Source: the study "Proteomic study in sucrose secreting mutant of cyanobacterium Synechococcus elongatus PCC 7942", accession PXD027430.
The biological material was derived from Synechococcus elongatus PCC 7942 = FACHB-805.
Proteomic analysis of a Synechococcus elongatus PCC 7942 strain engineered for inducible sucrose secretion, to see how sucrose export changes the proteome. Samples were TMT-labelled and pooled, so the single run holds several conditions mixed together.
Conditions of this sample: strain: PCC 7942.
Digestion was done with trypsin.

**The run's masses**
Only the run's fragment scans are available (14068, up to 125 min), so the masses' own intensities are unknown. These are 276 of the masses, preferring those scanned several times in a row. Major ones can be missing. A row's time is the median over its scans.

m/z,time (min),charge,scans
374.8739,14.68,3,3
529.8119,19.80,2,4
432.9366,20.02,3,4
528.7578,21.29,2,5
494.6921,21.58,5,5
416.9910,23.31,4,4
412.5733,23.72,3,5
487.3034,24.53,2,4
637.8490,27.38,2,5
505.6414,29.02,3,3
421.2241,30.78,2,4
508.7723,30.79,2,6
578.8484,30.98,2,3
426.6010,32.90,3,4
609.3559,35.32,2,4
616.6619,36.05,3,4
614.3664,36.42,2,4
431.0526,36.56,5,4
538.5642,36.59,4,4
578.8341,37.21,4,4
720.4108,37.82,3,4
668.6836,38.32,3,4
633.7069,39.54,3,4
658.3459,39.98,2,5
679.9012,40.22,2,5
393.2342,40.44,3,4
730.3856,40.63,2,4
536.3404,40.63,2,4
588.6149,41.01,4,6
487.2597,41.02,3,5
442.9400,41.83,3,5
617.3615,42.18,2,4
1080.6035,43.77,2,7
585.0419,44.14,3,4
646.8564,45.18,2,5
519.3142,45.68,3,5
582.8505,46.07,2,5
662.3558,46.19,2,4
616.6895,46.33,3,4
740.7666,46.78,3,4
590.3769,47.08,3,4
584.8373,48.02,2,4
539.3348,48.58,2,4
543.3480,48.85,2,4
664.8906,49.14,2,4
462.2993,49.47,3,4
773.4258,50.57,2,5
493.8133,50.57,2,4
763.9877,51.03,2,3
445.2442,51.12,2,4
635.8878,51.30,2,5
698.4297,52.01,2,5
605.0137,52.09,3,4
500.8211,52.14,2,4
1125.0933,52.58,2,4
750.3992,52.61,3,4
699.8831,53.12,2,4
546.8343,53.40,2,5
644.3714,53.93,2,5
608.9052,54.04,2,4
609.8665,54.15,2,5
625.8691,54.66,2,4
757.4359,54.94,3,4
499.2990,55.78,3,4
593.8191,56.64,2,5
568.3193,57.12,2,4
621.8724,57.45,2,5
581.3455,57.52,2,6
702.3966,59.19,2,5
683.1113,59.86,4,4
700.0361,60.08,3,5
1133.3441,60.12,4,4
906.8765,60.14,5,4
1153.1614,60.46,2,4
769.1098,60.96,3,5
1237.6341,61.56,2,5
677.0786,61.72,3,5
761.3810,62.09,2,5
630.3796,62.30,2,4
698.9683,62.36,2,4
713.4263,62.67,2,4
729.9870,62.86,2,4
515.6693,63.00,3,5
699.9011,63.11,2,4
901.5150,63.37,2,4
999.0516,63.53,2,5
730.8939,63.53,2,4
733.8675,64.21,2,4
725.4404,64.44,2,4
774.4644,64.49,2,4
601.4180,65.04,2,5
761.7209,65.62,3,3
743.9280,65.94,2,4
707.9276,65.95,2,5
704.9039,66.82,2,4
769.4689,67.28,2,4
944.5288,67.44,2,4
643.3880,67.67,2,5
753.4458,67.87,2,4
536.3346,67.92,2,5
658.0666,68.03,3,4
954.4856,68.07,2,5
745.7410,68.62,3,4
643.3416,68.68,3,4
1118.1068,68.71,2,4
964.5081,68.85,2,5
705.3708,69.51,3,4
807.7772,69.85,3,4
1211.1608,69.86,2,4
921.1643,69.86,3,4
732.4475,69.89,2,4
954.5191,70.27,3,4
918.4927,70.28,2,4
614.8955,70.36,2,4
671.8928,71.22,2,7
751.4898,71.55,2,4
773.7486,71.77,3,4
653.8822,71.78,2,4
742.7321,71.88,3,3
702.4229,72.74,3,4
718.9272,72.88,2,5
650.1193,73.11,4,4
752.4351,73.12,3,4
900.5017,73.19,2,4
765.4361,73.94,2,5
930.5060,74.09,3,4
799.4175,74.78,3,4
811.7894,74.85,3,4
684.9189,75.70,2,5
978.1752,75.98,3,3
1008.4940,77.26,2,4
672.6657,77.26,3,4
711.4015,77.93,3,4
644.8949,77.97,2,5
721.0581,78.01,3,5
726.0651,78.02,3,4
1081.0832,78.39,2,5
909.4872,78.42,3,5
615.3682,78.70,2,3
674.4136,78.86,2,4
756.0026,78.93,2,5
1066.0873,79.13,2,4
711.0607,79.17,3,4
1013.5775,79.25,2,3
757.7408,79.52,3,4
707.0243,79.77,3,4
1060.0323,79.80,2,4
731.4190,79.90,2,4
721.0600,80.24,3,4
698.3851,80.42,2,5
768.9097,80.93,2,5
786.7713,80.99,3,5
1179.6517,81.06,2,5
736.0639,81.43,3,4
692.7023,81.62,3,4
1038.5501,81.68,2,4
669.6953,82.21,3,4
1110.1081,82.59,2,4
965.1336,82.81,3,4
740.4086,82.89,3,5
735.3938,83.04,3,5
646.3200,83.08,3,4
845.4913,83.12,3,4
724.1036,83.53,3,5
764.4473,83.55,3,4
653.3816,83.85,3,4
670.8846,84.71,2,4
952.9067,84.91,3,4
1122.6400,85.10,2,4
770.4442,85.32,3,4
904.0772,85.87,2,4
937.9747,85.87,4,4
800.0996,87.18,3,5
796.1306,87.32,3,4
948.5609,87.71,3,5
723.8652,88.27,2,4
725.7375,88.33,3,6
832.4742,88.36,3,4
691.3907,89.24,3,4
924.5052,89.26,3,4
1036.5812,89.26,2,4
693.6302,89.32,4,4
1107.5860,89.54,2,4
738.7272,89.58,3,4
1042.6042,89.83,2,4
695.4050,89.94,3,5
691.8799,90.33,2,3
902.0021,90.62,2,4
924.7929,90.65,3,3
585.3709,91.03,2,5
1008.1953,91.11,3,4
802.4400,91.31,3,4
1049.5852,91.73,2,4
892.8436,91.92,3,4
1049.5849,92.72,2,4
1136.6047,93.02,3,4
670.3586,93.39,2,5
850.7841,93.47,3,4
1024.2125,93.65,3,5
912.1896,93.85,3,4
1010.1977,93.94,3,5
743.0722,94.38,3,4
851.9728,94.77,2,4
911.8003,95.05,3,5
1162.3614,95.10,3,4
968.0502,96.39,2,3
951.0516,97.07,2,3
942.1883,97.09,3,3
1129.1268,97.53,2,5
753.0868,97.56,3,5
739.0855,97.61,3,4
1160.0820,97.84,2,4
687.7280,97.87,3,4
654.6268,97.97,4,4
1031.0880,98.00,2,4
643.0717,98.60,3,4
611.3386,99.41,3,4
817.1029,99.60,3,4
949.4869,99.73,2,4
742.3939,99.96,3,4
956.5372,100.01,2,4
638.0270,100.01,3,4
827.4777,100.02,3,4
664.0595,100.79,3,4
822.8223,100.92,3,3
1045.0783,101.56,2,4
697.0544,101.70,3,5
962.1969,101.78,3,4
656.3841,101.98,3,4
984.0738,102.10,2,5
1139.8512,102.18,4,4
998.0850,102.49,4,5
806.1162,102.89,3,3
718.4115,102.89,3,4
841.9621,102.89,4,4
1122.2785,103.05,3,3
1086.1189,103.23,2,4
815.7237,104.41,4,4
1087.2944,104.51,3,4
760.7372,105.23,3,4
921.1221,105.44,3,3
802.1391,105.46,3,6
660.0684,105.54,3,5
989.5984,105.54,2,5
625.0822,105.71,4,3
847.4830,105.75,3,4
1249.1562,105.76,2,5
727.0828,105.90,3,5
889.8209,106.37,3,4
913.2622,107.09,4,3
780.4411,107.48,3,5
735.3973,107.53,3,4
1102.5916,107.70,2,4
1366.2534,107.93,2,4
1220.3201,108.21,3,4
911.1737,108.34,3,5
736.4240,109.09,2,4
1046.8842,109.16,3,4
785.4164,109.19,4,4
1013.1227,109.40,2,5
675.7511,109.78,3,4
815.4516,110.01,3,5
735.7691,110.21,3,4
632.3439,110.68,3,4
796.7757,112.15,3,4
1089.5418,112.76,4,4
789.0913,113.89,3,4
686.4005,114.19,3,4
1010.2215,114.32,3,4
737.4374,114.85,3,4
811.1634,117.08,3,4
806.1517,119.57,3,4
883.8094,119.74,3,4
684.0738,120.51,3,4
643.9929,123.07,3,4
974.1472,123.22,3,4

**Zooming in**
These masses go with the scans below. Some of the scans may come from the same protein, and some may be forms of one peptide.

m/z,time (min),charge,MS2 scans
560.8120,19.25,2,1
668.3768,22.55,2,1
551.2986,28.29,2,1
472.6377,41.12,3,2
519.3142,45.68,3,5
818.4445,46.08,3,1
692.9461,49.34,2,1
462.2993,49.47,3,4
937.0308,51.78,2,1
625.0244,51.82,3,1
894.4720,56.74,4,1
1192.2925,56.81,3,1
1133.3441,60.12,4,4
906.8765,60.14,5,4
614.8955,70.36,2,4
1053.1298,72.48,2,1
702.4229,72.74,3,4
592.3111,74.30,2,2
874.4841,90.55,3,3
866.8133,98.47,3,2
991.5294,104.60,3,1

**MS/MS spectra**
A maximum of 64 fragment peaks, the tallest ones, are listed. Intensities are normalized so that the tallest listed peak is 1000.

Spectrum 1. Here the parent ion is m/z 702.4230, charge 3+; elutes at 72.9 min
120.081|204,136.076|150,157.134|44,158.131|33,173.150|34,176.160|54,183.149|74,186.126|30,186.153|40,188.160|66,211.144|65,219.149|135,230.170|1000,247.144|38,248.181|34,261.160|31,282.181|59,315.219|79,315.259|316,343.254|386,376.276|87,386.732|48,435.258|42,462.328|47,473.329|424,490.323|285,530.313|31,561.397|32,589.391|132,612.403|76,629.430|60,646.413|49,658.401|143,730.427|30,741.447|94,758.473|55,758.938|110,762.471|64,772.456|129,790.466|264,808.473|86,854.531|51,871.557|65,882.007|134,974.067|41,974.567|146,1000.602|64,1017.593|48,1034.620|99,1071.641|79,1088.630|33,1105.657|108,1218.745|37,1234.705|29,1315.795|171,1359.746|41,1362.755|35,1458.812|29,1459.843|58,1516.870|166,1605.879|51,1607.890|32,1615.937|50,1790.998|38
Peaks accounted for: 230.17 whole tag | 473.33 y2 | 343.25 b1 | 315.26 a1 | 490.32 b2 | 790.47 b6 | 120.08 imm. F | 1315.80 y9 | 1516.87 y12 | 136.08 imm. Y | 658.40 y9^2+ | 219.15 FV-CO internal | 882.01 y14^2+ | 589.39 b3 | 772.46 b6-H2O | 758.94 y12^2+ | 1105.66 y7 | 1034.62 y6 | 741.45 y4-NH3 | 376.28 y1 | 808.47 y13^2+ | 315.22 y3^2+ | 1071.64 b9 | 612.40 y3-NH3 | 183.15 PL-CO internal | 211.14 PL internal | 871.56 y5 | 1000.60 b8 | 762.47 a6 | 629.43 y3 | 282.18 PLA internal | 1459.84 y11 | 758.47 y4 | 854.53 y5-NH3 | 1615.94 y13 | 646.41 b4 | 1017.59 y6-NH3 | 462.33 a2 | 247.14 FV internal | 1218.75 y8 | 1088.63 y7-NH3 | 561.40 a3 | 730.43 y11^2+ | 1234.71 b10 | 1458.81 b12-H2O
Proposed peptides:
1) (+229.16)-IFVGGSPLAYIERPK(+229.16): high
From: Phycobiliprotein ApcE (apcE, P28035)

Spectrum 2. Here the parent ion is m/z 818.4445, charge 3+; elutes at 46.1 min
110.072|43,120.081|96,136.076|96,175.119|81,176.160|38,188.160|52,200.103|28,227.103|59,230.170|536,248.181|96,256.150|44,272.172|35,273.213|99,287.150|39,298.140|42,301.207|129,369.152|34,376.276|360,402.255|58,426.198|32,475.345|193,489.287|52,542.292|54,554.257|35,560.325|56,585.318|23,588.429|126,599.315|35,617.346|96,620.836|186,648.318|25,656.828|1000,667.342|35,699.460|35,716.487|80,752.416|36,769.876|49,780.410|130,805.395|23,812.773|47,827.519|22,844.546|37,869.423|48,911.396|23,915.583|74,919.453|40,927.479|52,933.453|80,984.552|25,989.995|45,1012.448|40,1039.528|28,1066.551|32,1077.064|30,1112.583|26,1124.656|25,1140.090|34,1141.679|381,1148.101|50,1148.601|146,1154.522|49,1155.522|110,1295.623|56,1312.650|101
Peaks accounted for: 656.83 b10^2+ | 230.17 whole tag | 1141.68 y8 | 376.28 y1 | 475.35 y2 | 780.41 b6 | 301.21 b1 | 588.43 y3 | 1312.65 b10 | 273.21 a1 | 136.08 imm. Y | 617.35 b5 | 120.08 imm. F | 716.49 y4 | 933.45 b15^2+ | 915.58 y6 | 227.10 PE internal | 402.26 b2 | 560.33 b4 | 1295.62 b10-NH3 | 542.29 b8^2+ | 489.29 b3 | 927.48 b7 | 769.88 b12^2+ | 869.42 b14^2+ | 812.77 prec-NH3^3+ | 990.00 b16^2+ | 298.14 PEA internal | 844.55 y5 | 752.42 a6 | 599.32 b9^2+ | 699.46 y4-NH3 | 667.34 PEAQQL internal | 554.26 PEAQQ internal | 426.20 PEAQ internal | 1066.55 b8-NH3 | 1077.06 y17^2+ | 1039.53 b17^2+ | 200.10 AQ internal | 648.32 b10-NH3^2+ | 1124.66 y8-NH3 | 805.40 b13^2+ | 827.52 y5-NH3
Proposed peptides:
1) (+229.16)-ATSAGYFRNDPEAQQLVK(+229.16): high
From: Phycobiliprotein ApcE (apcE, P28035)

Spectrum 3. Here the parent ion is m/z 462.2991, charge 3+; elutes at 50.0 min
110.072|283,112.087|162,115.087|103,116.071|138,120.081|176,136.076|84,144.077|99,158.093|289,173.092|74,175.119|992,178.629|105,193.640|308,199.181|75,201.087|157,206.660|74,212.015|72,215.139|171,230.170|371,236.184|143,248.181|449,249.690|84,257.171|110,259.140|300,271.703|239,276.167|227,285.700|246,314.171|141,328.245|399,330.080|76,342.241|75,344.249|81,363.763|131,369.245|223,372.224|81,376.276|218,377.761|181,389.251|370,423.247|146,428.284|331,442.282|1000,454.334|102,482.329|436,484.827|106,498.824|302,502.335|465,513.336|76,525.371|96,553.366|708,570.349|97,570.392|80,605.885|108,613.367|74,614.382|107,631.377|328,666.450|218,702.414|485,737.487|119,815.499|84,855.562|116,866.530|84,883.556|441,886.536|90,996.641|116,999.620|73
Peaks accounted for: 442.28 b6^2+ | 175.12 y1 | 553.37 b3-NH3 | 702.41 y6 | 502.34 y4 | 883.56 b6 | 482.33 b2-NH3 | 230.17 whole tag | 389.25 y3 | 631.38 y5 | 193.64 b1^2+ | 498.82 b7^2+ | 259.14 y2-NH3 | 158.09 y1-NH3 | 285.70 b3^2+ | 276.17 y2 | 369.25 b5-NH3^2+ | 666.45 b4-NH3 | 377.76 b5^2+ | 215.14 IT internal | 112.09 imm. R-NH3 | 201.09 AE internal | 314.17 IAE internal | 737.49 b5-NH3 | 996.64 b7 | 855.56 a6 | 605.89 b9^2+ | 886.54 y8 | 815.50 y7 | 866.53 b6-NH3 | 372.22 y3-NH3 | 570.39 b3 | 342.24 b4^2+ | 613.37 y5-H2O | 173.09 AE-CO internal | 999.62 y9
Proposed peptides:
1) (+229.16)-RLAIAEIITR: high
From: Phycobiliprotein ApcE (apcE, P28035)

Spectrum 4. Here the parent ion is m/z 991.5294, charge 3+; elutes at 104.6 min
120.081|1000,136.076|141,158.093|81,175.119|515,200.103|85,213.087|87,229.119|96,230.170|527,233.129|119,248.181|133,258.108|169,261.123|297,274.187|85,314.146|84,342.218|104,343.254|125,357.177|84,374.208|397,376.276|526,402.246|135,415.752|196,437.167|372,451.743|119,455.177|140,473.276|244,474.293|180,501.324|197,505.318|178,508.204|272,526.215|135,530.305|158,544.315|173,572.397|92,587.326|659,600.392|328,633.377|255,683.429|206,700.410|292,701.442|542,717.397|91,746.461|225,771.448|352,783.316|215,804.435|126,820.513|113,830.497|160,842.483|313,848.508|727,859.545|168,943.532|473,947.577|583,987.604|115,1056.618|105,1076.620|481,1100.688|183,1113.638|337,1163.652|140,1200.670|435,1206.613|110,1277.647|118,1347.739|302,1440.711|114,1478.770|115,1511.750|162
Peaks accounted for: 120.08 imm. F | 848.51 b6 | 587.33 y7 | 947.58 b7 | 701.44 b5 | 230.17 whole tag | 175.12 y1 | 1076.62 b8 | 943.53 y11 | 1200.67 y14 | 771.45 y9 | 1113.64 y13 | 600.39 b4 | 842.48 y10 | 1347.74 y15 | 700.41 y8 | 683.43 b5-H2O | 501.32 b3 | 830.50 b6-H2O | 530.31 y6 | 1163.65 b9 | 402.25 y4 | 343.25 b1 | 1478.77 b14 | 820.51 a6 | 1056.62 y12 | 229.12 VE internal | 572.40 a4 | 200.10 AGA internal | 274.19 y2 | 158.09 y1-NH3
Proposed peptides:
1) (+229.16)-LGTVTFVESSGGGGFFSGLTAALGGAGAVR: high
From: Phycobiliprotein ApcE (apcE, P28035)

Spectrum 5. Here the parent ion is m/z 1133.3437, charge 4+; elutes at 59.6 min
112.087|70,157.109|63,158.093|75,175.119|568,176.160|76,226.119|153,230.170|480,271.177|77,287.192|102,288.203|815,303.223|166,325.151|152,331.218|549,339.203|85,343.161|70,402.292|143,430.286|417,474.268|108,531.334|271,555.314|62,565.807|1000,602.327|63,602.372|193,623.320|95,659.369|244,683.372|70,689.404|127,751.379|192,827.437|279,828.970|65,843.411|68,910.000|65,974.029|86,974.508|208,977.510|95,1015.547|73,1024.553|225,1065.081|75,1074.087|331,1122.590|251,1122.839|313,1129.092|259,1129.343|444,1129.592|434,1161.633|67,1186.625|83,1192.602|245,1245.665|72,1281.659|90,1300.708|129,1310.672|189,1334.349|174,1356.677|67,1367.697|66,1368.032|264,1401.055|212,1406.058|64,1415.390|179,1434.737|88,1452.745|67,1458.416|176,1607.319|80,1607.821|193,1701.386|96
Peaks accounted for: 565.81 y9^2+ | 288.20 y2 | 175.12 y1 | 331.22 b1 | 230.17 whole tag | 1129.34 prec-NH3^4+ 13C | 1129.59 prec-NH3^4+ 13C2 | 430.29 b2 | 1074.09 b19^2+ | 827.44 y7 | 531.33 b3 | 1368.03 y38^3+ 13C | 1129.09 prec-NH3^4+ | 1192.60 y21^2+ | 659.37 b12^2+ | 1024.55 b18^2+ | 974.51 y8 | 602.37 b4 | 1607.82 y28^2+ 13C | 751.38 y12^2+ | 303.22 a1 | 226.12 PQ internal | 402.29 a2 | 1300.71 b12-NH3 | 689.40 b5 | 474.27 y4 | 623.32 y10^2+ | 977.51 b9 | 974.03 b17^2+ | 339.20 PQL internal | 1607.32 y28^2+ | 271.18 y2-NH3 | 1065.08 b19-H2O^2+ | 158.09 y1-NH3 | 1015.55 b18-H2O^2+ | 343.16 PGST internal | 112.09 imm. R-NH3 | 1161.63 b11 | 1452.75 b39^3+ | 1356.68 y24^2+ | 1367.70 y38^3+ | 910.00 b16^2+ | 157.11 y1-H2O | 602.33 y5 | 555.31 PGSTIV internal
Proposed peptides:
1) (+229.16)-TVTASGGSSLARPQLYQTVPGSTIVQAEQQDRFPQQGELR: high
From: Phycobiliprotein ApcE (apcE, P28035)

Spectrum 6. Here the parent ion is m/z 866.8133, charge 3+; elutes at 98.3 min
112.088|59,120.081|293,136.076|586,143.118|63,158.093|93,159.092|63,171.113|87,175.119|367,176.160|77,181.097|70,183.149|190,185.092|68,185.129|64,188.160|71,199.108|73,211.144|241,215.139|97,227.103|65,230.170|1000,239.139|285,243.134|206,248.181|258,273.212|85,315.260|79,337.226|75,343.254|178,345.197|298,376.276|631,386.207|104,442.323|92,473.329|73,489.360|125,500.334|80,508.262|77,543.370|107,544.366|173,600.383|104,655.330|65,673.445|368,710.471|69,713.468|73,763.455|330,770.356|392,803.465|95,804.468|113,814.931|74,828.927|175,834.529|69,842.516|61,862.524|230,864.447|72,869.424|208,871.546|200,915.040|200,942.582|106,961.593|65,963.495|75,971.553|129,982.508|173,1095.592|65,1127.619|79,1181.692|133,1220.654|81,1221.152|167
Peaks accounted for: 230.17 whole tag | 376.28 y1 | 136.08 imm. Y | 770.36 b4 | 673.45 y4 | 345.20 b1 | 120.08 imm. F | 869.42 b5 | 915.04 y14^2+ | 871.55 y6 | 828.93 b11^2+ | 982.51 b6 | 489.36 y2 | 942.58 y7 | 171.11 PT-CO internal | 1127.62 y17^2+ | 508.26 b2 | 337.23 y4^2+ | 963.50 b14^2+ | 199.11 PT internal | 864.45 b12^2+ | 181.10 PT-H2O internal | 185.09 PS internal | 655.33 b3 | 1095.59 b7 | 112.09 imm. R-NH3
Proposed peptides:
1) (+229.16)-DYFDVLIREFEAPTPSLK(+229.16): high
From: Phycobiliprotein ApcE (apcE, P28035)

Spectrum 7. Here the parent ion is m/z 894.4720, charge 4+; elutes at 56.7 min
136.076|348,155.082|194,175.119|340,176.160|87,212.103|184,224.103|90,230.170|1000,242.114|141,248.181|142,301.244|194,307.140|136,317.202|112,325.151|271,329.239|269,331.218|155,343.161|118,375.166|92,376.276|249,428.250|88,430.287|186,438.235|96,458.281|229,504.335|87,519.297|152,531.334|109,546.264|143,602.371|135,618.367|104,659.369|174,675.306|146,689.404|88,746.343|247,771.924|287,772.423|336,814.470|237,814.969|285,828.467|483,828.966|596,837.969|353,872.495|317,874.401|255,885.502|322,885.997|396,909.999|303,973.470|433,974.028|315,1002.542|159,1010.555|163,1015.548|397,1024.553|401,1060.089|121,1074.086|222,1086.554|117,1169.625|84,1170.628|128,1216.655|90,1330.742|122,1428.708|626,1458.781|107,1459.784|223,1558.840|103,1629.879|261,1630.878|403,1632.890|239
Relative to scan 5, the neutral mass is about 955.49 Da lighter. Shared peaks include scan 5's b4, b5, b12^2+, b16^2+, b17^2+, b18^2+, b19^2+ and y1.
Peaks accounted for: 230.17 whole tag | 1428.71 y13 | 828.97 b15^2+ 13C | 828.47 b15^2+ | 973.47 y8 | 1024.55 b18^2+ | 1015.55 b18-H2O^2+ | 136.08 imm. Y | 175.12 y1 | 772.42 b14^2+ 13C | 974.03 b17^2+ | 910.00 b16^2+ | 771.92 b14^2+ | 874.40 y7 | 746.34 y6 | 1074.09 b19^2+ | 430.29 b2 | 659.37 b12^2+ | 331.22 b1 | 675.31 y5 | 546.26 y4 | 242.11 PGS internal | 602.37 b4 | 343.16 PGST internal | 1086.55 y9 | 531.33 b3 | 224.10 PGS-H2O internal | 689.40 b5
Proposed peptides:
1) (+229.16)-TVTASGGSSLARPQLYQTVPGSTIVQAEQQDR: high
From: Phycobiliprotein ApcE (apcE, P28035)

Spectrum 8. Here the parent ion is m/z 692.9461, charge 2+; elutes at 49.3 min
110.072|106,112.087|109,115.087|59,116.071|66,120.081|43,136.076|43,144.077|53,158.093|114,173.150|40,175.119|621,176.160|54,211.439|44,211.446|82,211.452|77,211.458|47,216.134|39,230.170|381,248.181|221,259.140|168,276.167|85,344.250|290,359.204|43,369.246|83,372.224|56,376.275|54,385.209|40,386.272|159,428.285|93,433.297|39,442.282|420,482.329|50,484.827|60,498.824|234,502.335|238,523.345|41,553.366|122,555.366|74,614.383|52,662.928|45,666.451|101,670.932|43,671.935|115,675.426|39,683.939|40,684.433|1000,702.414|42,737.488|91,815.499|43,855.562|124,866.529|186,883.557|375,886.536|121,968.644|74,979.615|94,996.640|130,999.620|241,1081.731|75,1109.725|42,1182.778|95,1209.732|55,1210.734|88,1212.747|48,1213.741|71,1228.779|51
The same neutral mass as scan 3, at another charge. The peaks in common include scan 3's b7^2+, y1, y2, y4, y6, y7, y8 and y9.
Peaks accounted for: 684.43 prec-NH3^2+ | 175.12 y1 | 442.28 b6^2+ | 230.17 whole tag | 883.56 b6 | 999.62 y9 | 502.34 y4 | 498.82 b7^2+ | 866.53 b6-NH3 | 259.14 y2-NH3 | 386.27 b1 | 996.64 b7 | 855.56 a6 | 553.37 b3-NH3 | 886.54 y8 | 158.09 y1-NH3 | 112.09 imm. R-NH3 | 666.45 b4-NH3 | 979.62 b7-NH3 | 737.49 b5-NH3 | 276.17 y2 | 369.25 b5-NH3^2+ | 1081.73 a8 | 555.37 b8^2+ | 968.64 a7 | 372.22 y3-NH3 | 482.33 b2-NH3 | 815.50 y7 | 1109.73 b8 | 702.41 y6 | 683.94 prec-H2O^2+ | 385.21 AIAE internal
Proposed peptides:
1) (+229.16)-RLAIAEIITR: high
From: Phycobiliprotein ApcE (apcE, P28035)

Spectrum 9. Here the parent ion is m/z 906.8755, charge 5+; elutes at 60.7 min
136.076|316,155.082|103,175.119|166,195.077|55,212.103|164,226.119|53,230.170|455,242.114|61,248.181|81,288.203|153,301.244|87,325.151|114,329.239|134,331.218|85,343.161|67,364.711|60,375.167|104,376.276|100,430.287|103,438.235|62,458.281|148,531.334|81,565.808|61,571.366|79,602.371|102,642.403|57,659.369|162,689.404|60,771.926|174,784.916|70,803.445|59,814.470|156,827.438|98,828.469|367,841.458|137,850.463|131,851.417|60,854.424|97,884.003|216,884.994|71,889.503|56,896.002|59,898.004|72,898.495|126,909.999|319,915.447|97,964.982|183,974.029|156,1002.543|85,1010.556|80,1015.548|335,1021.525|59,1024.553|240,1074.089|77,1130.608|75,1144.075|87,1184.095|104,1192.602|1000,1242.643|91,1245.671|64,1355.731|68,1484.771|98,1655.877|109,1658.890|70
Same neutral mass as scan 5, in a different charge state. The peaks in common include that scan's b17^2+, b18^2+, b19^2+, y1, y2, y7, y9^2+ and y21^2+.
Peaks accounted for: 1192.60 y21^2+ | 230.17 whole tag | 828.47 b15^2+ | 1015.55 b18-H2O^2+ | 910.00 b16^2+ | 136.08 imm. Y | 1024.55 b18^2+ | 964.98 y16^2+ | 771.93 b14^2+ | 175.12 y1 | 659.37 b12^2+ | 974.03 b17^2+ | 288.20 y2 | 1184.10 y21-NH3^2+ | 155.08 PG internal | 430.29 b2 | 602.37 b4 | 827.44 y7 | 915.45 y15^2+ | 1144.08 y20^2+ | 331.22 b1 | 531.33 b3 | 1074.09 b19^2+ | 1130.61 y9 | 343.16 PGST internal | 242.11 PGS internal | 565.81 y9^2+ | 851.42 y14^2+ | 689.40 b5 | 1021.53 y17^2+ | 803.45 b7 | 226.12 PQ internal
Proposed peptides:
1) (+229.16)-TVTASGGSSLARPQLYQTVPGSTIVQAEQQDRFPQQGELR: high
From: Phycobiliprotein ApcE (apcE, P28035)

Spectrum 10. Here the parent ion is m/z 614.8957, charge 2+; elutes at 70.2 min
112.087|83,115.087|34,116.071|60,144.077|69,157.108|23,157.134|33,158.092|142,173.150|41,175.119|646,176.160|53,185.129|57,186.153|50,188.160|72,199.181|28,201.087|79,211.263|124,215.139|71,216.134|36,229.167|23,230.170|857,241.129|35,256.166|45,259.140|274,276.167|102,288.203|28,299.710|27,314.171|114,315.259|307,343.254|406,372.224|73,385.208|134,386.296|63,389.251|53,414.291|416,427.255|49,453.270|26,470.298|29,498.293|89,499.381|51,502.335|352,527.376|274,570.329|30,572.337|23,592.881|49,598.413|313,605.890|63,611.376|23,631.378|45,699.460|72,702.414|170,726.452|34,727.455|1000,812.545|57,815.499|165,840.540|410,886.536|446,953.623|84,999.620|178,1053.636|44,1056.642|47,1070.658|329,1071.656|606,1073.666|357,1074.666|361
Against scan 3, the neutral mass is about 156.10 Da lighter. Shared peaks include scan 3's y1, y2, y3, y4, y5, y6, y7 and y8. Moved by the same mass: scan 3's b3 to 414.29 (b2 here), b6 to 727.46 (b5 here), b7 to 840.54 (b6 here).
Peaks accounted for: 727.46 b5 | 230.17 whole tag | 175.12 y1 | 886.54 y8 | 414.29 b2 | 840.54 b6 | 343.25 b1 | 502.34 y4 | 598.41 b4 | 315.26 a1 | 259.14 y2-NH3 | 527.38 b3 | 702.41 y6 | 815.50 y7 | 158.09 y1-NH3 | 385.21 AIAE internal | 314.17 IAE internal | 276.17 y2 | 953.62 b7 | 112.09 imm. R-NH3 | 201.09 AE internal | 372.22 y3-NH3 | 699.46 a5 | 215.14 IT internal | 386.30 a2 | 605.89 prec-H2O^2+ | 812.55 a6 | 185.13 AI internal | 389.25 y3 | 499.38 a3 | 427.26 IAEI internal | 631.38 y5 | 256.17 AIA internal | 157.13 AI-CO internal | 157.11 y1-H2O
Proposed peptides:
1) (+229.16)-LAIAEIITR: high
From: Phycobiliprotein ApcE (apcE, P28035)

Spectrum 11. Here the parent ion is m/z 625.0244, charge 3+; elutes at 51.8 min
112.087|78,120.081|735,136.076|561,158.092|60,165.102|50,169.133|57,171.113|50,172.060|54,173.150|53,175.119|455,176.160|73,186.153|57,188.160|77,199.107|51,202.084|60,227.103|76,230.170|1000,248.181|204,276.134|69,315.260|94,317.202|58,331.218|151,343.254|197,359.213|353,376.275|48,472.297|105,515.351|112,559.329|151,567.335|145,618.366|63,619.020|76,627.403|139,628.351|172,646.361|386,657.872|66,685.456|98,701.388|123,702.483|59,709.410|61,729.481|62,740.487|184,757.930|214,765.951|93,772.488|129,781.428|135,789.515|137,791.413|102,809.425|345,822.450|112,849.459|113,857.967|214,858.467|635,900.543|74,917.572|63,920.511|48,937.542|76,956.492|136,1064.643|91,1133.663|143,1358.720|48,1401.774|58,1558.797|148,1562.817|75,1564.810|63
Peaks accounted for: 230.17 whole tag | 120.08 imm. F | 136.08 imm. Y | 175.12 y1 | 646.36 b4 | 359.21 b1 | 809.43 b5 | 757.93 y11^2+ | 628.35 b4-H2O | 331.22 a1 | 559.33 b3 | 789.52 y5 | 956.49 b6 | 781.43 a5 | 772.49 y5-NH3 | 701.39 y10^2+ | 515.35 y2-NH3 | 472.30 b2 | 791.41 b5-H2O | 685.46 y4-NH3 | 1064.64 y7 | 112.09 imm. R-NH3 | 619.02 prec-H2O^3+ | 900.54 y6-NH3 | 276.13 FQ internal | 657.87 y9^2+ | 618.37 a4 | 917.57 y6 | 158.09 y1-NH3 | 702.48 y4 | 1401.77 y10 | 171.11 GL internal
Proposed peptides:
1) (+229.16)-ELSSYFQSGLK(+229.16)R: high
From: Phycobiliprotein ApcE (apcE, P28035)
Probable co-eluting peptide: (+229.16)-IIGGGLPVGAYGGK(+229.16)R [z=3] - 627.40 b5 | 740.49 b6 | 937.54 y7 | 1133.66 y9

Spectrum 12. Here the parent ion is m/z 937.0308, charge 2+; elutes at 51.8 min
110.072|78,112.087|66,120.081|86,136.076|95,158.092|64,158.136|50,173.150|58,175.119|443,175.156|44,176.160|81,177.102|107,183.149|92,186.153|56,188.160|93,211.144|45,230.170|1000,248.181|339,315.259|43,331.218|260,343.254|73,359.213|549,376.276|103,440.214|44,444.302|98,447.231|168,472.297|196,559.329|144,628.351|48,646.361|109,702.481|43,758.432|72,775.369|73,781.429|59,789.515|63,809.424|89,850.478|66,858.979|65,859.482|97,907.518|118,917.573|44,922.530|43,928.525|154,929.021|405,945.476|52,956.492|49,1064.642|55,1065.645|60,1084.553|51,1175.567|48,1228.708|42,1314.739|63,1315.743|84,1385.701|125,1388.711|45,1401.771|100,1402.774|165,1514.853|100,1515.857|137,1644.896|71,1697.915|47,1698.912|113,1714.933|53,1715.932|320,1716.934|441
Same neutral mass as scan 11, at another charge and at about the same time. Shared peaks include that scan's b5, b6, y1, y4, y5, y6, y7 and y10.
Peaks accounted for: 230.17 whole tag | 359.21 b1 | 175.12 y1 | 331.22 a1 | 472.30 b2 | 1402.77 y10 13C | 928.53 prec-NH3^2+ | 559.33 b3 | 1515.86 y11 13C | 646.36 b4 | 1514.85 y11 | 1401.77 y10 | 444.30 a2 | 136.08 imm. Y | 809.42 b5 | 120.08 imm. F | 1315.74 y9 13C | 112.09 imm. R-NH3 | 158.09 y1-NH3 | 789.52 y5 | 1314.74 y9 | 1065.65 y7 13C | 781.43 a5 | 1064.64 y7 | 1084.55 b7 | 956.49 b6 | 628.35 b4-H2O | 917.57 y6 | 702.48 y4
Proposed peptides:
1) (+229.16)-ELSSYFQSGLK(+229.16)R: high
From: Phycobiliprotein ApcE (apcE, P28035)

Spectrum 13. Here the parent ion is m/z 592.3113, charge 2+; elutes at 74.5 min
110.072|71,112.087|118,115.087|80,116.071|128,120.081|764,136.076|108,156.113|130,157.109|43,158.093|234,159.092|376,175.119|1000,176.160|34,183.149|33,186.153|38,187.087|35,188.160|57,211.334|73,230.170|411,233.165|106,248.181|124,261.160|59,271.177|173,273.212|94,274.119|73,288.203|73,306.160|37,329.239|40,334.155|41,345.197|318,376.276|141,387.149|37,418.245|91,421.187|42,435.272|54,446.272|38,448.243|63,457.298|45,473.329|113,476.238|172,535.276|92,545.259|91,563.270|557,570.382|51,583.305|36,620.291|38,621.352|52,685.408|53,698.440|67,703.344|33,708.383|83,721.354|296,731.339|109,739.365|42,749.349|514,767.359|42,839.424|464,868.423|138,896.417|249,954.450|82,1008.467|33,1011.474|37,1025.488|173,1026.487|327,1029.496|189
Peaks accounted for: 175.12 y1 | 120.08 imm. F | 563.27 b3 | 749.35 b4 | 839.42 y6 | 230.17 whole tag | 159.09 imm. W | 345.20 b1 | 721.35 a4 | 896.42 b5 | 158.09 y1-NH3 | 271.18 y2-NH3 | 476.24 b2 | 868.42 a5 | 112.09 imm. R-NH3 | 731.34 b4-H2O | 233.17 FL-CO internal | 535.28 a3 | 545.26 b3-H2O | 418.25 y3-NH3 | 708.38 y5 | 274.12 SW internal | 288.20 y2 | 448.24 a2 | 261.16 FL internal | 435.27 y3 | 621.35 y4 | 157.11 y1-H2O | 421.19 SWF internal | 334.16 WF internal | 306.16 WF-CO internal | 583.31 prec-H2O^2+
Proposed peptides:
1) (+229.16)-DMSWFLR: high
From: Phycobiliprotein ApcE (apcE, P28035)

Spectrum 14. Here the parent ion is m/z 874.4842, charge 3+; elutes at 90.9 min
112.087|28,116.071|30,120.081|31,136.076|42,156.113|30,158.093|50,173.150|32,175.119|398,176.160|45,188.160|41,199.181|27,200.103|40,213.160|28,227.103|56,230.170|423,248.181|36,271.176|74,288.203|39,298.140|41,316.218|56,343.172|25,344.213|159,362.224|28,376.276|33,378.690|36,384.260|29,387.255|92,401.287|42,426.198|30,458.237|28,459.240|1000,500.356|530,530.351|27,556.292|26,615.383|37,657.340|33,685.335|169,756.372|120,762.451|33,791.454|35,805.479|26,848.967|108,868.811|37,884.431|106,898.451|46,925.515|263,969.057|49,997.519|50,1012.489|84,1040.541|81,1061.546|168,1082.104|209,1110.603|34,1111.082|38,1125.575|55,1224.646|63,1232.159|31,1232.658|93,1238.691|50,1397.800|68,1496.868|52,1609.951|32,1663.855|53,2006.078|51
Peaks accounted for: 459.24 b2 | 500.36 y4 | 230.17 whole tag | 175.12 y1 | 925.52 y7 | 1082.10 y16^2+ | 685.34 b4 | 1061.55 b14^2+ | 344.21 b1 | 756.37 b5 | 848.97 b11^2+ | 884.43 b6 | 1012.49 b7 | 1040.54 y8 | 271.18 y2-NH3 | 1397.80 y9 | 1224.65 b9 | 227.10 PE internal | 316.22 a1 | 1125.58 b8 | 1496.87 y10 | 158.09 y1-NH3 | 969.06 y14^2+ | 136.08 imm. Y | 401.29 y3 | 298.14 PEA internal | 200.10 AQ internal | 288.20 y2 | 1111.08 b15^2+ | 615.38 y5 | 868.81 prec-NH3^3+ | 791.45 b10^2+ | 657.34 a4 | 762.45 y6 | 1609.95 y11 | 120.08 imm. F | 426.20 PEAQ internal | 384.26 y3-NH3 | 213.16 LV internal | 112.09 imm. R-NH3 | 805.48 y11^2+ | 556.29 b3
Proposed peptides:
1) (+229.16)-NDPEAQQLVK(+229.16)DYFDVLIR: high
From: Phycobiliprotein ApcE (apcE, P28035)

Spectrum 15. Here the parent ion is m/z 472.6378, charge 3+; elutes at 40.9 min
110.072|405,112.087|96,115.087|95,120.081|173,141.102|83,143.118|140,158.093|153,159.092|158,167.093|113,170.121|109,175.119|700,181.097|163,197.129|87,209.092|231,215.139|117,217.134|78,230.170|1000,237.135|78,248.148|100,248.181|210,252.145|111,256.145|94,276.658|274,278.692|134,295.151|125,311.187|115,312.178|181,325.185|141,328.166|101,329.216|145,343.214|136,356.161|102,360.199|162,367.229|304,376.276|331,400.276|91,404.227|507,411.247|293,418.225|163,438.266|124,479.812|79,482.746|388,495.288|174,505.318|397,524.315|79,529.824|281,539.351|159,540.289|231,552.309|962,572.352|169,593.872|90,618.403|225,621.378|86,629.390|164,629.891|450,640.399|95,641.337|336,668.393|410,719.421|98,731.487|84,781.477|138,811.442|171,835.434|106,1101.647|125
Peaks accounted for: 230.17 whole tag | 668.39 b4-NH3 | 505.32 y2 | 376.28 y1 | 618.40 y3 | 539.35 b3-NH3 | 781.48 b5-NH3 | 343.21 b4^2+ | 278.69 b3^2+ | 112.09 imm. R-NH3 | 400.28 b2 | 731.49 y4
Proposed peptides:
1) (+229.16)-GLREIIEK(+229.16): high
From: Phycobiliprotein ApcE (apcE, P28035)
Probable co-eluting peptide: (+229.16)-HAGGPWELGLTEVHR [z=4] - 175.12 y1 | 312.18 y2 | 411.25 y3 | 438.27 b2 | 495.29 b3 | 540.29 y4 | 552.31 b4 | 641.34 y5 | 811.44 y7

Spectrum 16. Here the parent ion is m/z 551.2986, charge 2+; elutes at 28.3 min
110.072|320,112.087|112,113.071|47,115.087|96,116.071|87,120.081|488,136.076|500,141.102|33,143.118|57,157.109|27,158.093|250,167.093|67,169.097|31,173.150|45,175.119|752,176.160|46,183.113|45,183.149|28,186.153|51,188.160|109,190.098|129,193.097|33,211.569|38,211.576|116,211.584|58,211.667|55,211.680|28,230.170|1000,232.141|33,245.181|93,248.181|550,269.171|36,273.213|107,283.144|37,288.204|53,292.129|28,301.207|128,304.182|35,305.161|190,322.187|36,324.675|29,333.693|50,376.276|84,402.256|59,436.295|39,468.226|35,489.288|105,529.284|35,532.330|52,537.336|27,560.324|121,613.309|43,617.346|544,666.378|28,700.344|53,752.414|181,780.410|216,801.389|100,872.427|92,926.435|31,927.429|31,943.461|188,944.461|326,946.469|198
Relative to scan 2, the neutral mass is about 1351.73 Da lighter. The peaks in common include scan 2's b1, b2, b3, b4, b5 and b6.
Peaks accounted for: 230.17 whole tag | 175.12 y1 | 617.35 b5 | 136.08 imm. Y | 120.08 imm. F | 158.09 y1-NH3 | 780.41 b6 | 305.16 y2-NH3 | 752.41 a6 | 301.21 b1 | 560.32 b4 | 112.09 imm. R-NH3 | 273.21 a1 | 489.29 b3 | 801.39 y7 | 402.26 b2 | 700.34 y6 | 532.33 a4 | 613.31 y5 | 322.19 y2 | 468.23 y3-NH3 | 292.13 AGY internal | 157.11 y1-H2O
Proposed peptides:
1) (+229.16)-ATSAGYFR: high
From: Phycobiliprotein ApcE (apcE, P28035)

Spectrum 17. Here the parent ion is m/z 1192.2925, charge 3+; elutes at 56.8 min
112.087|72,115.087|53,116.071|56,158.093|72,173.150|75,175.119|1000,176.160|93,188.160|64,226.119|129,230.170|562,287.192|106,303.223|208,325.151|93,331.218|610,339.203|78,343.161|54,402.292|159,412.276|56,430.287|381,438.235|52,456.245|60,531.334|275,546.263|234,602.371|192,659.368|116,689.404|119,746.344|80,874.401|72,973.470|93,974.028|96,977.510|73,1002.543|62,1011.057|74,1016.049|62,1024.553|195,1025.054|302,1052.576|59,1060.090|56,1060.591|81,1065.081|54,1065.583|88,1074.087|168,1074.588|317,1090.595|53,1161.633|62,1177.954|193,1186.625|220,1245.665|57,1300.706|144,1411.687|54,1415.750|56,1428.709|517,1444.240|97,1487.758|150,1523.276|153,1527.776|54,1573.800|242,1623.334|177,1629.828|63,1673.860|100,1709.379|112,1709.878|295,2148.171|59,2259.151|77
Same neutral mass as scan 7, at another charge and at about the same time. The peaks in common include that scan's b18^2+, b19^2+, y1, y4, y6, y7, y8 and y13.
Peaks accounted for: 175.12 y1 | 331.22 b1 | 230.17 whole tag | 1428.71 y13 | 430.29 b2 | 1074.59 b19^2+ 13C | 1025.05 b18^2+ 13C | 531.33 b3 | 546.26 y4 | 1186.63 prec-NH3^3+ | 303.22 a1 | 1024.55 b18^2+ | 602.37 b4 | 1074.09 b19^2+ | 402.29 a2 | 1300.71 b12-NH3 | 226.12 PQ internal | 689.40 b5 | 659.37 b12^2+ | 974.03 b17^2+ | 973.47 y8 | 1065.58 b19-NH3^2+ | 746.34 y6 | 339.20 PQL internal | 977.51 b9 | 158.09 y1-NH3 | 874.40 y7 | 112.09 imm. R-NH3 | 1161.63 b11 | 456.25 PGSTI internal | 412.28 b2-H2O | 1411.69 y13-NH3 | 343.16 PGST internal | 1065.08 b19-H2O^2+ | 1527.78 y14 | 1090.60 b10
Proposed peptides:
1) (+229.16)-TVTASGGSSLARPQLYQTVPGSTIVQAEQQDR: high
From: Phycobiliprotein ApcE (apcE, P28035)

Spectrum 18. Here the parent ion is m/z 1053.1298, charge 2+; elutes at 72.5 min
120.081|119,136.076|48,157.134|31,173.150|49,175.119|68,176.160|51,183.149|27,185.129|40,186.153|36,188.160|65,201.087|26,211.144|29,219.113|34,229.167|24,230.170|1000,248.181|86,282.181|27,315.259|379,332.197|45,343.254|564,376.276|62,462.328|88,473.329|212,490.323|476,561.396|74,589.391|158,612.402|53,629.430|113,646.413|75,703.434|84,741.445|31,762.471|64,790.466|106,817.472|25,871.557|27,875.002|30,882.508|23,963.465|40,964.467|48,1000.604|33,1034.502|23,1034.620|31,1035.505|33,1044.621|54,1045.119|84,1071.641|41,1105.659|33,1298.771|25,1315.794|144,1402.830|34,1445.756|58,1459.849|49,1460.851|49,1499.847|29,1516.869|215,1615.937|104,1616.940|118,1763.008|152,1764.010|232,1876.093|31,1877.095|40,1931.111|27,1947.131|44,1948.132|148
The same neutral mass as scan 1, at another charge and at about the same time. The peaks in common include that scan's y3, y5, y6, y7, y9, y11, y12 and y13.
Peaks accounted for: 230.17 whole tag | 343.25 b1 | 490.32 b2 | 315.26 a1 | 1764.01 y14 13C | 1516.87 y12 | 473.33 y2 | 589.39 b3 | 1763.01 y14 | 1315.79 y9 | 120.08 imm. F | 1616.94 y13 13C | 629.43 y3 | 790.47 b6 | 1615.94 y13 | 462.33 a2 | 703.43 b5 | 1045.12 prec-NH3^2+ 13C | 646.41 b4 | 561.40 a3 | 762.47 a6 | 376.28 y1 | 1044.62 prec-NH3^2+ | 612.40 y3-NH3 | 1460.85 y11 13C | 1459.85 y11 | 136.08 imm. Y | 1071.64 b9 | 185.13 LA internal | 1402.83 y10 | 1105.66 y7 | 1000.60 b8 | 1034.62 y6 | 741.45 y4-NH3 | 157.13 LA-CO internal | 1499.85 y12-NH3 | 211.14 PL internal | 871.56 y5 | 183.15 PL-CO internal | 282.18 PLA internal | 1298.77 y9-NH3
Proposed peptides:
1) (+229.16)-IFVGGSPLAYIERPK(+229.16): high
From: Phycobiliprotein ApcE (apcE, P28035)

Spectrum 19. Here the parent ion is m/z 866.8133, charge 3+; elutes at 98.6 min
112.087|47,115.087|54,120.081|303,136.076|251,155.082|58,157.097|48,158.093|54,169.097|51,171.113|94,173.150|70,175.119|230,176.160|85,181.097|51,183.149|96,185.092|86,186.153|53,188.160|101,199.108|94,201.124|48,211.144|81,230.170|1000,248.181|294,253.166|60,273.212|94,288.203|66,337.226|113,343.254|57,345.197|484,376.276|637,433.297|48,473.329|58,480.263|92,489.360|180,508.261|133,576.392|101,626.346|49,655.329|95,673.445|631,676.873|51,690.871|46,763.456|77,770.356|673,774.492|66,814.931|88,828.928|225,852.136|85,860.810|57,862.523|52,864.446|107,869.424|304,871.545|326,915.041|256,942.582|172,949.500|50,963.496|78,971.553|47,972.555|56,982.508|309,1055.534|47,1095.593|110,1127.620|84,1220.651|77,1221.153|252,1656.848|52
Same precursor as scan 6 and at about the same time. Shared peaks include that scan's y1, y2, y4, y4^2+, y6, y7, y14^2+ and y17^2+.
Peaks accounted for: 230.17 whole tag | 770.36 b4 | 376.28 y1 | 673.45 y4 | 345.20 b1 | 871.55 y6 | 982.51 b6 | 869.42 b5 | 120.08 imm. F | 915.04 y14^2+ | 136.08 imm. Y | 828.93 b11^2+ | 489.36 y2 | 942.58 y7 | 508.26 b2 | 337.23 y4^2+ | 1095.59 b7 | 864.45 b12^2+ | 576.39 y3 | 655.33 b3 | 199.11 PT internal | 171.11 PT-CO internal | 480.26 a2 | 185.09 PS internal | 1127.62 y17^2+ | 963.50 b14^2+ | 774.49 y5 | 860.81 prec-H2O^3+ | 972.56 y15^2+ | 1656.85 b11 | 181.10 PT-H2O internal | 169.10 AP internal | 626.35 b8^2+ | 157.10 PS-CO internal | 201.12 SL internal | 1055.53 b16^2+ | 112.09 imm. R-NH3 | 690.87 b9^2+
Proposed peptides:
1) (+229.16)-DYFDVLIREFEAPTPSLK(+229.16): high
From: Phycobiliprotein ApcE (apcE, P28035)

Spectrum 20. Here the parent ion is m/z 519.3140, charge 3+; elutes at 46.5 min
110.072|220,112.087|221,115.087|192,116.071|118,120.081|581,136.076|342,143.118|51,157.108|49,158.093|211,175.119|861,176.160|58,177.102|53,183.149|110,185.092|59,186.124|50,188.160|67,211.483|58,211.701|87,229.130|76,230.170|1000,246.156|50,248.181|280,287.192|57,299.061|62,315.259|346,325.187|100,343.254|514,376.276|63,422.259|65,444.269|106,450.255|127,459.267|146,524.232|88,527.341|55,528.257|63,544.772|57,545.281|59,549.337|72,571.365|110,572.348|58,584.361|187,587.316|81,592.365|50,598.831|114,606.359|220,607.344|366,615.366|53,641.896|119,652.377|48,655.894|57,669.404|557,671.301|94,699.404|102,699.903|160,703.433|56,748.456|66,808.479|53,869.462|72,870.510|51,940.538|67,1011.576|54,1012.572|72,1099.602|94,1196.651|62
Peaks accounted for: 230.17 whole tag | 175.12 y1 | 120.08 imm. F | 669.40 y6 | 343.25 b1 | 607.34 y11^2+ | 315.26 a1 | 112.09 imm. R-NH3 | 606.36 b9^2+ | 158.09 y1-NH3 | 584.36 b4 | 459.27 y4 | 598.83 y11-NH3^2+ | 444.27 b6^2+ | 325.19 PIN internal | 1099.60 y10-NH3 | 229.13 y2-NH3 | 1012.57 y9-NH3 | 549.34 b8^2+ | 1196.65 y11-NH3 | 545.28 PSGFR internal | 185.09 PS internal | 572.35 y5 | 655.89 b10^2+ | 527.34 b3 | 808.48 y7-NH3 | 870.51 b6-NH3 | 246.16 y2 | 157.11 y1-H2O | 652.38 y6-NH3
Proposed peptides:
1) (+229.16)-IPSGFRPINVAR: high
From: Phycobiliprotein ApcE (apcE, P28035)

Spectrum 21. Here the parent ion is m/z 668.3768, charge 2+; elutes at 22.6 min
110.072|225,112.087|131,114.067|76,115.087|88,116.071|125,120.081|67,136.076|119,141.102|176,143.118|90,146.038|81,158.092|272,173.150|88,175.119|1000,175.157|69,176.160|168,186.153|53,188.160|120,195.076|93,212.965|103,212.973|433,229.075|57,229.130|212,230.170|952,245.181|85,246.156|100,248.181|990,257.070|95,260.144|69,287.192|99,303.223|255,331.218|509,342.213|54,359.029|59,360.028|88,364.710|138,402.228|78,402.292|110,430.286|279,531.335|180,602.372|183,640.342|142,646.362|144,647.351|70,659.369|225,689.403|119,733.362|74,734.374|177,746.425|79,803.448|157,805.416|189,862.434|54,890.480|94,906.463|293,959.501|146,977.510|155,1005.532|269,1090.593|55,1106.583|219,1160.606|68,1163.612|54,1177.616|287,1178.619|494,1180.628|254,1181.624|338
Compared with scan 17, the neutral mass is about 2239.12 Da lighter. Recurring here: scan 17's b1, b2, b3, b4, b5, b9, b10 and y1.
Peaks accounted for: 175.12 y1 | 230.17 whole tag | 331.22 b1 | 906.46 y10 | 430.29 b2 | 158.09 y1-NH3 | 1005.53 y11 | 303.22 a1 | 659.37 prec-H2O^2+ | 229.13 y2-NH3 | 805.42 y9 | 602.37 b4 | 531.34 b3 | 734.37 y8 | 803.45 b7 | 977.51 b9 | 959.50 b9-H2O | 112.09 imm. R-NH3 | 689.40 b5 | 402.29 a2 | 246.16 y2 | 890.48 b8 | 746.43 b6 | 647.35 y7 | 1090.59 b10 | 342.21 y3-NH3
Proposed peptides:
1) (+229.16)-TVTASGGSSLAR: high
From: Phycobiliprotein ApcE (apcE, P28035)

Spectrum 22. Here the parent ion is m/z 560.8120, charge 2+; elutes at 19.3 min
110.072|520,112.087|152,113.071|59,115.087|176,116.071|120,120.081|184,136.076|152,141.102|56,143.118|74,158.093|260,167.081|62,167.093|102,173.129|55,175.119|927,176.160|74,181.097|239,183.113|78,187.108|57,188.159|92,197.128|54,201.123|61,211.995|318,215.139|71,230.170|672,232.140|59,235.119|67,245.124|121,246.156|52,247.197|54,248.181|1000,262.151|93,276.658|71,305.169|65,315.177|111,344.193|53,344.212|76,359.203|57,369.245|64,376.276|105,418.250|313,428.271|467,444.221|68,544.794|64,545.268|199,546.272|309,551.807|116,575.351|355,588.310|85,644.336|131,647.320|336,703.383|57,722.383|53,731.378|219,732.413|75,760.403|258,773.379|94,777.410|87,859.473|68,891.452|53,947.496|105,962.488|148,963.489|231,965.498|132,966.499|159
Peaks accounted for: 175.12 y1 | 230.17 whole tag | 575.35 y5 | 647.32 b4 | 546.27 b3 | 158.09 y1-NH3 | 760.40 b5 | 112.09 imm. R-NH3 | 245.12 y2-NH3 | 551.81 prec-H2O^2+ | 262.15 y2 | 777.41 y7 | 344.21 b1 | 732.41 a5 | 859.47 b6 | 344.19 y3-NH3
Proposed peptides:
1) (+229.16)-NSDTIVSR: high
From: Phycobiliprotein ApcE (apcE, P28035)

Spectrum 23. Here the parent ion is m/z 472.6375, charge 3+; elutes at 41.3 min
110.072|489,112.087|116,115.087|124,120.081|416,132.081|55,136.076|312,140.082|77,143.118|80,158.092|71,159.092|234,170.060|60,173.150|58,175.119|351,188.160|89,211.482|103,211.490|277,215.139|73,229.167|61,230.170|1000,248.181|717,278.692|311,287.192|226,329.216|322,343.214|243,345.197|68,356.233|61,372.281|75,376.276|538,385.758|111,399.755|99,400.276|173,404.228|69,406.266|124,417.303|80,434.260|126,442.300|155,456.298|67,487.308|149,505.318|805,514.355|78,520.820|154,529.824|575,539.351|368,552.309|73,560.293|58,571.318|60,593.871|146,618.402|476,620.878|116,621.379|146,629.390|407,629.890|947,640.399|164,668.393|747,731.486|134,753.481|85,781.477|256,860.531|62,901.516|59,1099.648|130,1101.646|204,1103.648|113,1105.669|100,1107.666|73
Same precursor as scan 15 and at about the same time. Recurring here: scan 15's b2, b3^2+, b4^2+, y1, y2, y3 and y4.
Peaks accounted for: 230.17 whole tag | 505.32 y2 | 668.39 b4-NH3 | 376.28 y1 | 618.40 y3 | 539.35 b3-NH3 | 278.69 b3^2+ | 781.48 b5-NH3 | 343.21 b4^2+ | 287.19 b1 | 400.28 b2 | 520.82 b7^2+ | 487.31 y2-H2O | 731.49 y4 | 112.09 imm. R-NH3 | 399.76 b5^2+ | 372.28 a2 | 456.30 b6^2+ | 860.53 y5
Proposed peptides:
1) (+229.16)-GLREIIEK(+229.16): high
From: Phycobiliprotein ApcE (apcE, P28035)

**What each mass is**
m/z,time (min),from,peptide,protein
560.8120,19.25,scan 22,(+229.16)-NSDTIVSR,apcE
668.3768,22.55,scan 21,(+229.16)-TVTASGGSSLAR,apcE
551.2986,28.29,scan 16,(+229.16)-ATSAGYFR,apcE
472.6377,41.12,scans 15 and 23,(+229.16)-GLREIIEK(+229.16),apcE
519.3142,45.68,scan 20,(+229.16)-IPSGFRPINVAR,apcE
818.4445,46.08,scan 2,(+229.16)-ATSAGYFRNDPEAQQLVK(+229.16),apcE
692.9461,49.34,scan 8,(+229.16)-RLAIAEIITR,apcE
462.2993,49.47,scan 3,(+229.16)-RLAIAEIITR,apcE
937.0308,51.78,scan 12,(+229.16)-ELSSYFQSGLK(+229.16)R,apcE
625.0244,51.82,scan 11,(+229.16)-ELSSYFQSGLK(+229.16)R,apcE
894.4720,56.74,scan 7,(+229.16)-TVTASGGSSLARPQLYQTVPGSTIVQAEQQDR,apcE
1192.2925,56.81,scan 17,(+229.16)-TVTASGGSSLARPQLYQTVPGSTIVQAEQQDR,apcE
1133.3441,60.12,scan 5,(+229.16)-TVTASGGSSLARPQLYQTVPGSTIVQAEQQDRFPQQGELR,apcE
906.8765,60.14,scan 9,(+229.16)-TVTASGGSSLARPQLYQTVPGSTIVQAEQQDRFPQQGELR,apcE
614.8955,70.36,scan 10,(+229.16)-LAIAEIITR,apcE
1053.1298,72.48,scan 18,(+229.16)-IFVGGSPLAYIERPK(+229.16),apcE
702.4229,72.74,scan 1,(+229.16)-IFVGGSPLAYIERPK(+229.16),apcE
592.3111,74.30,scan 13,(+229.16)-DMSWFLR,apcE
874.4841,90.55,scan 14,(+229.16)-NDPEAQQLVK(+229.16)DYFDVLIR,apcE
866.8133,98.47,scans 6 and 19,(+229.16)-DYFDVLIREFEAPTPSLK(+229.16),apcE
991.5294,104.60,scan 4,(+229.16)-LGTVTFVESSGGGGFFSGLTAALGGAGAVR,apcE

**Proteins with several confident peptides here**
- Scans 1, 2, 3, 4, 5, 6, 7, 8, 9, 10, 11, 12, 13, 14, 15, 16, 17, 18, 19, 20, 21, 22 and 23: 16 peptides of Phycobiliprotein ApcE (apcE, P28035). These scans cover residues 2-70, 75-89, 108-149, 161-167, 187-194 and 210-245 of its 705 residues.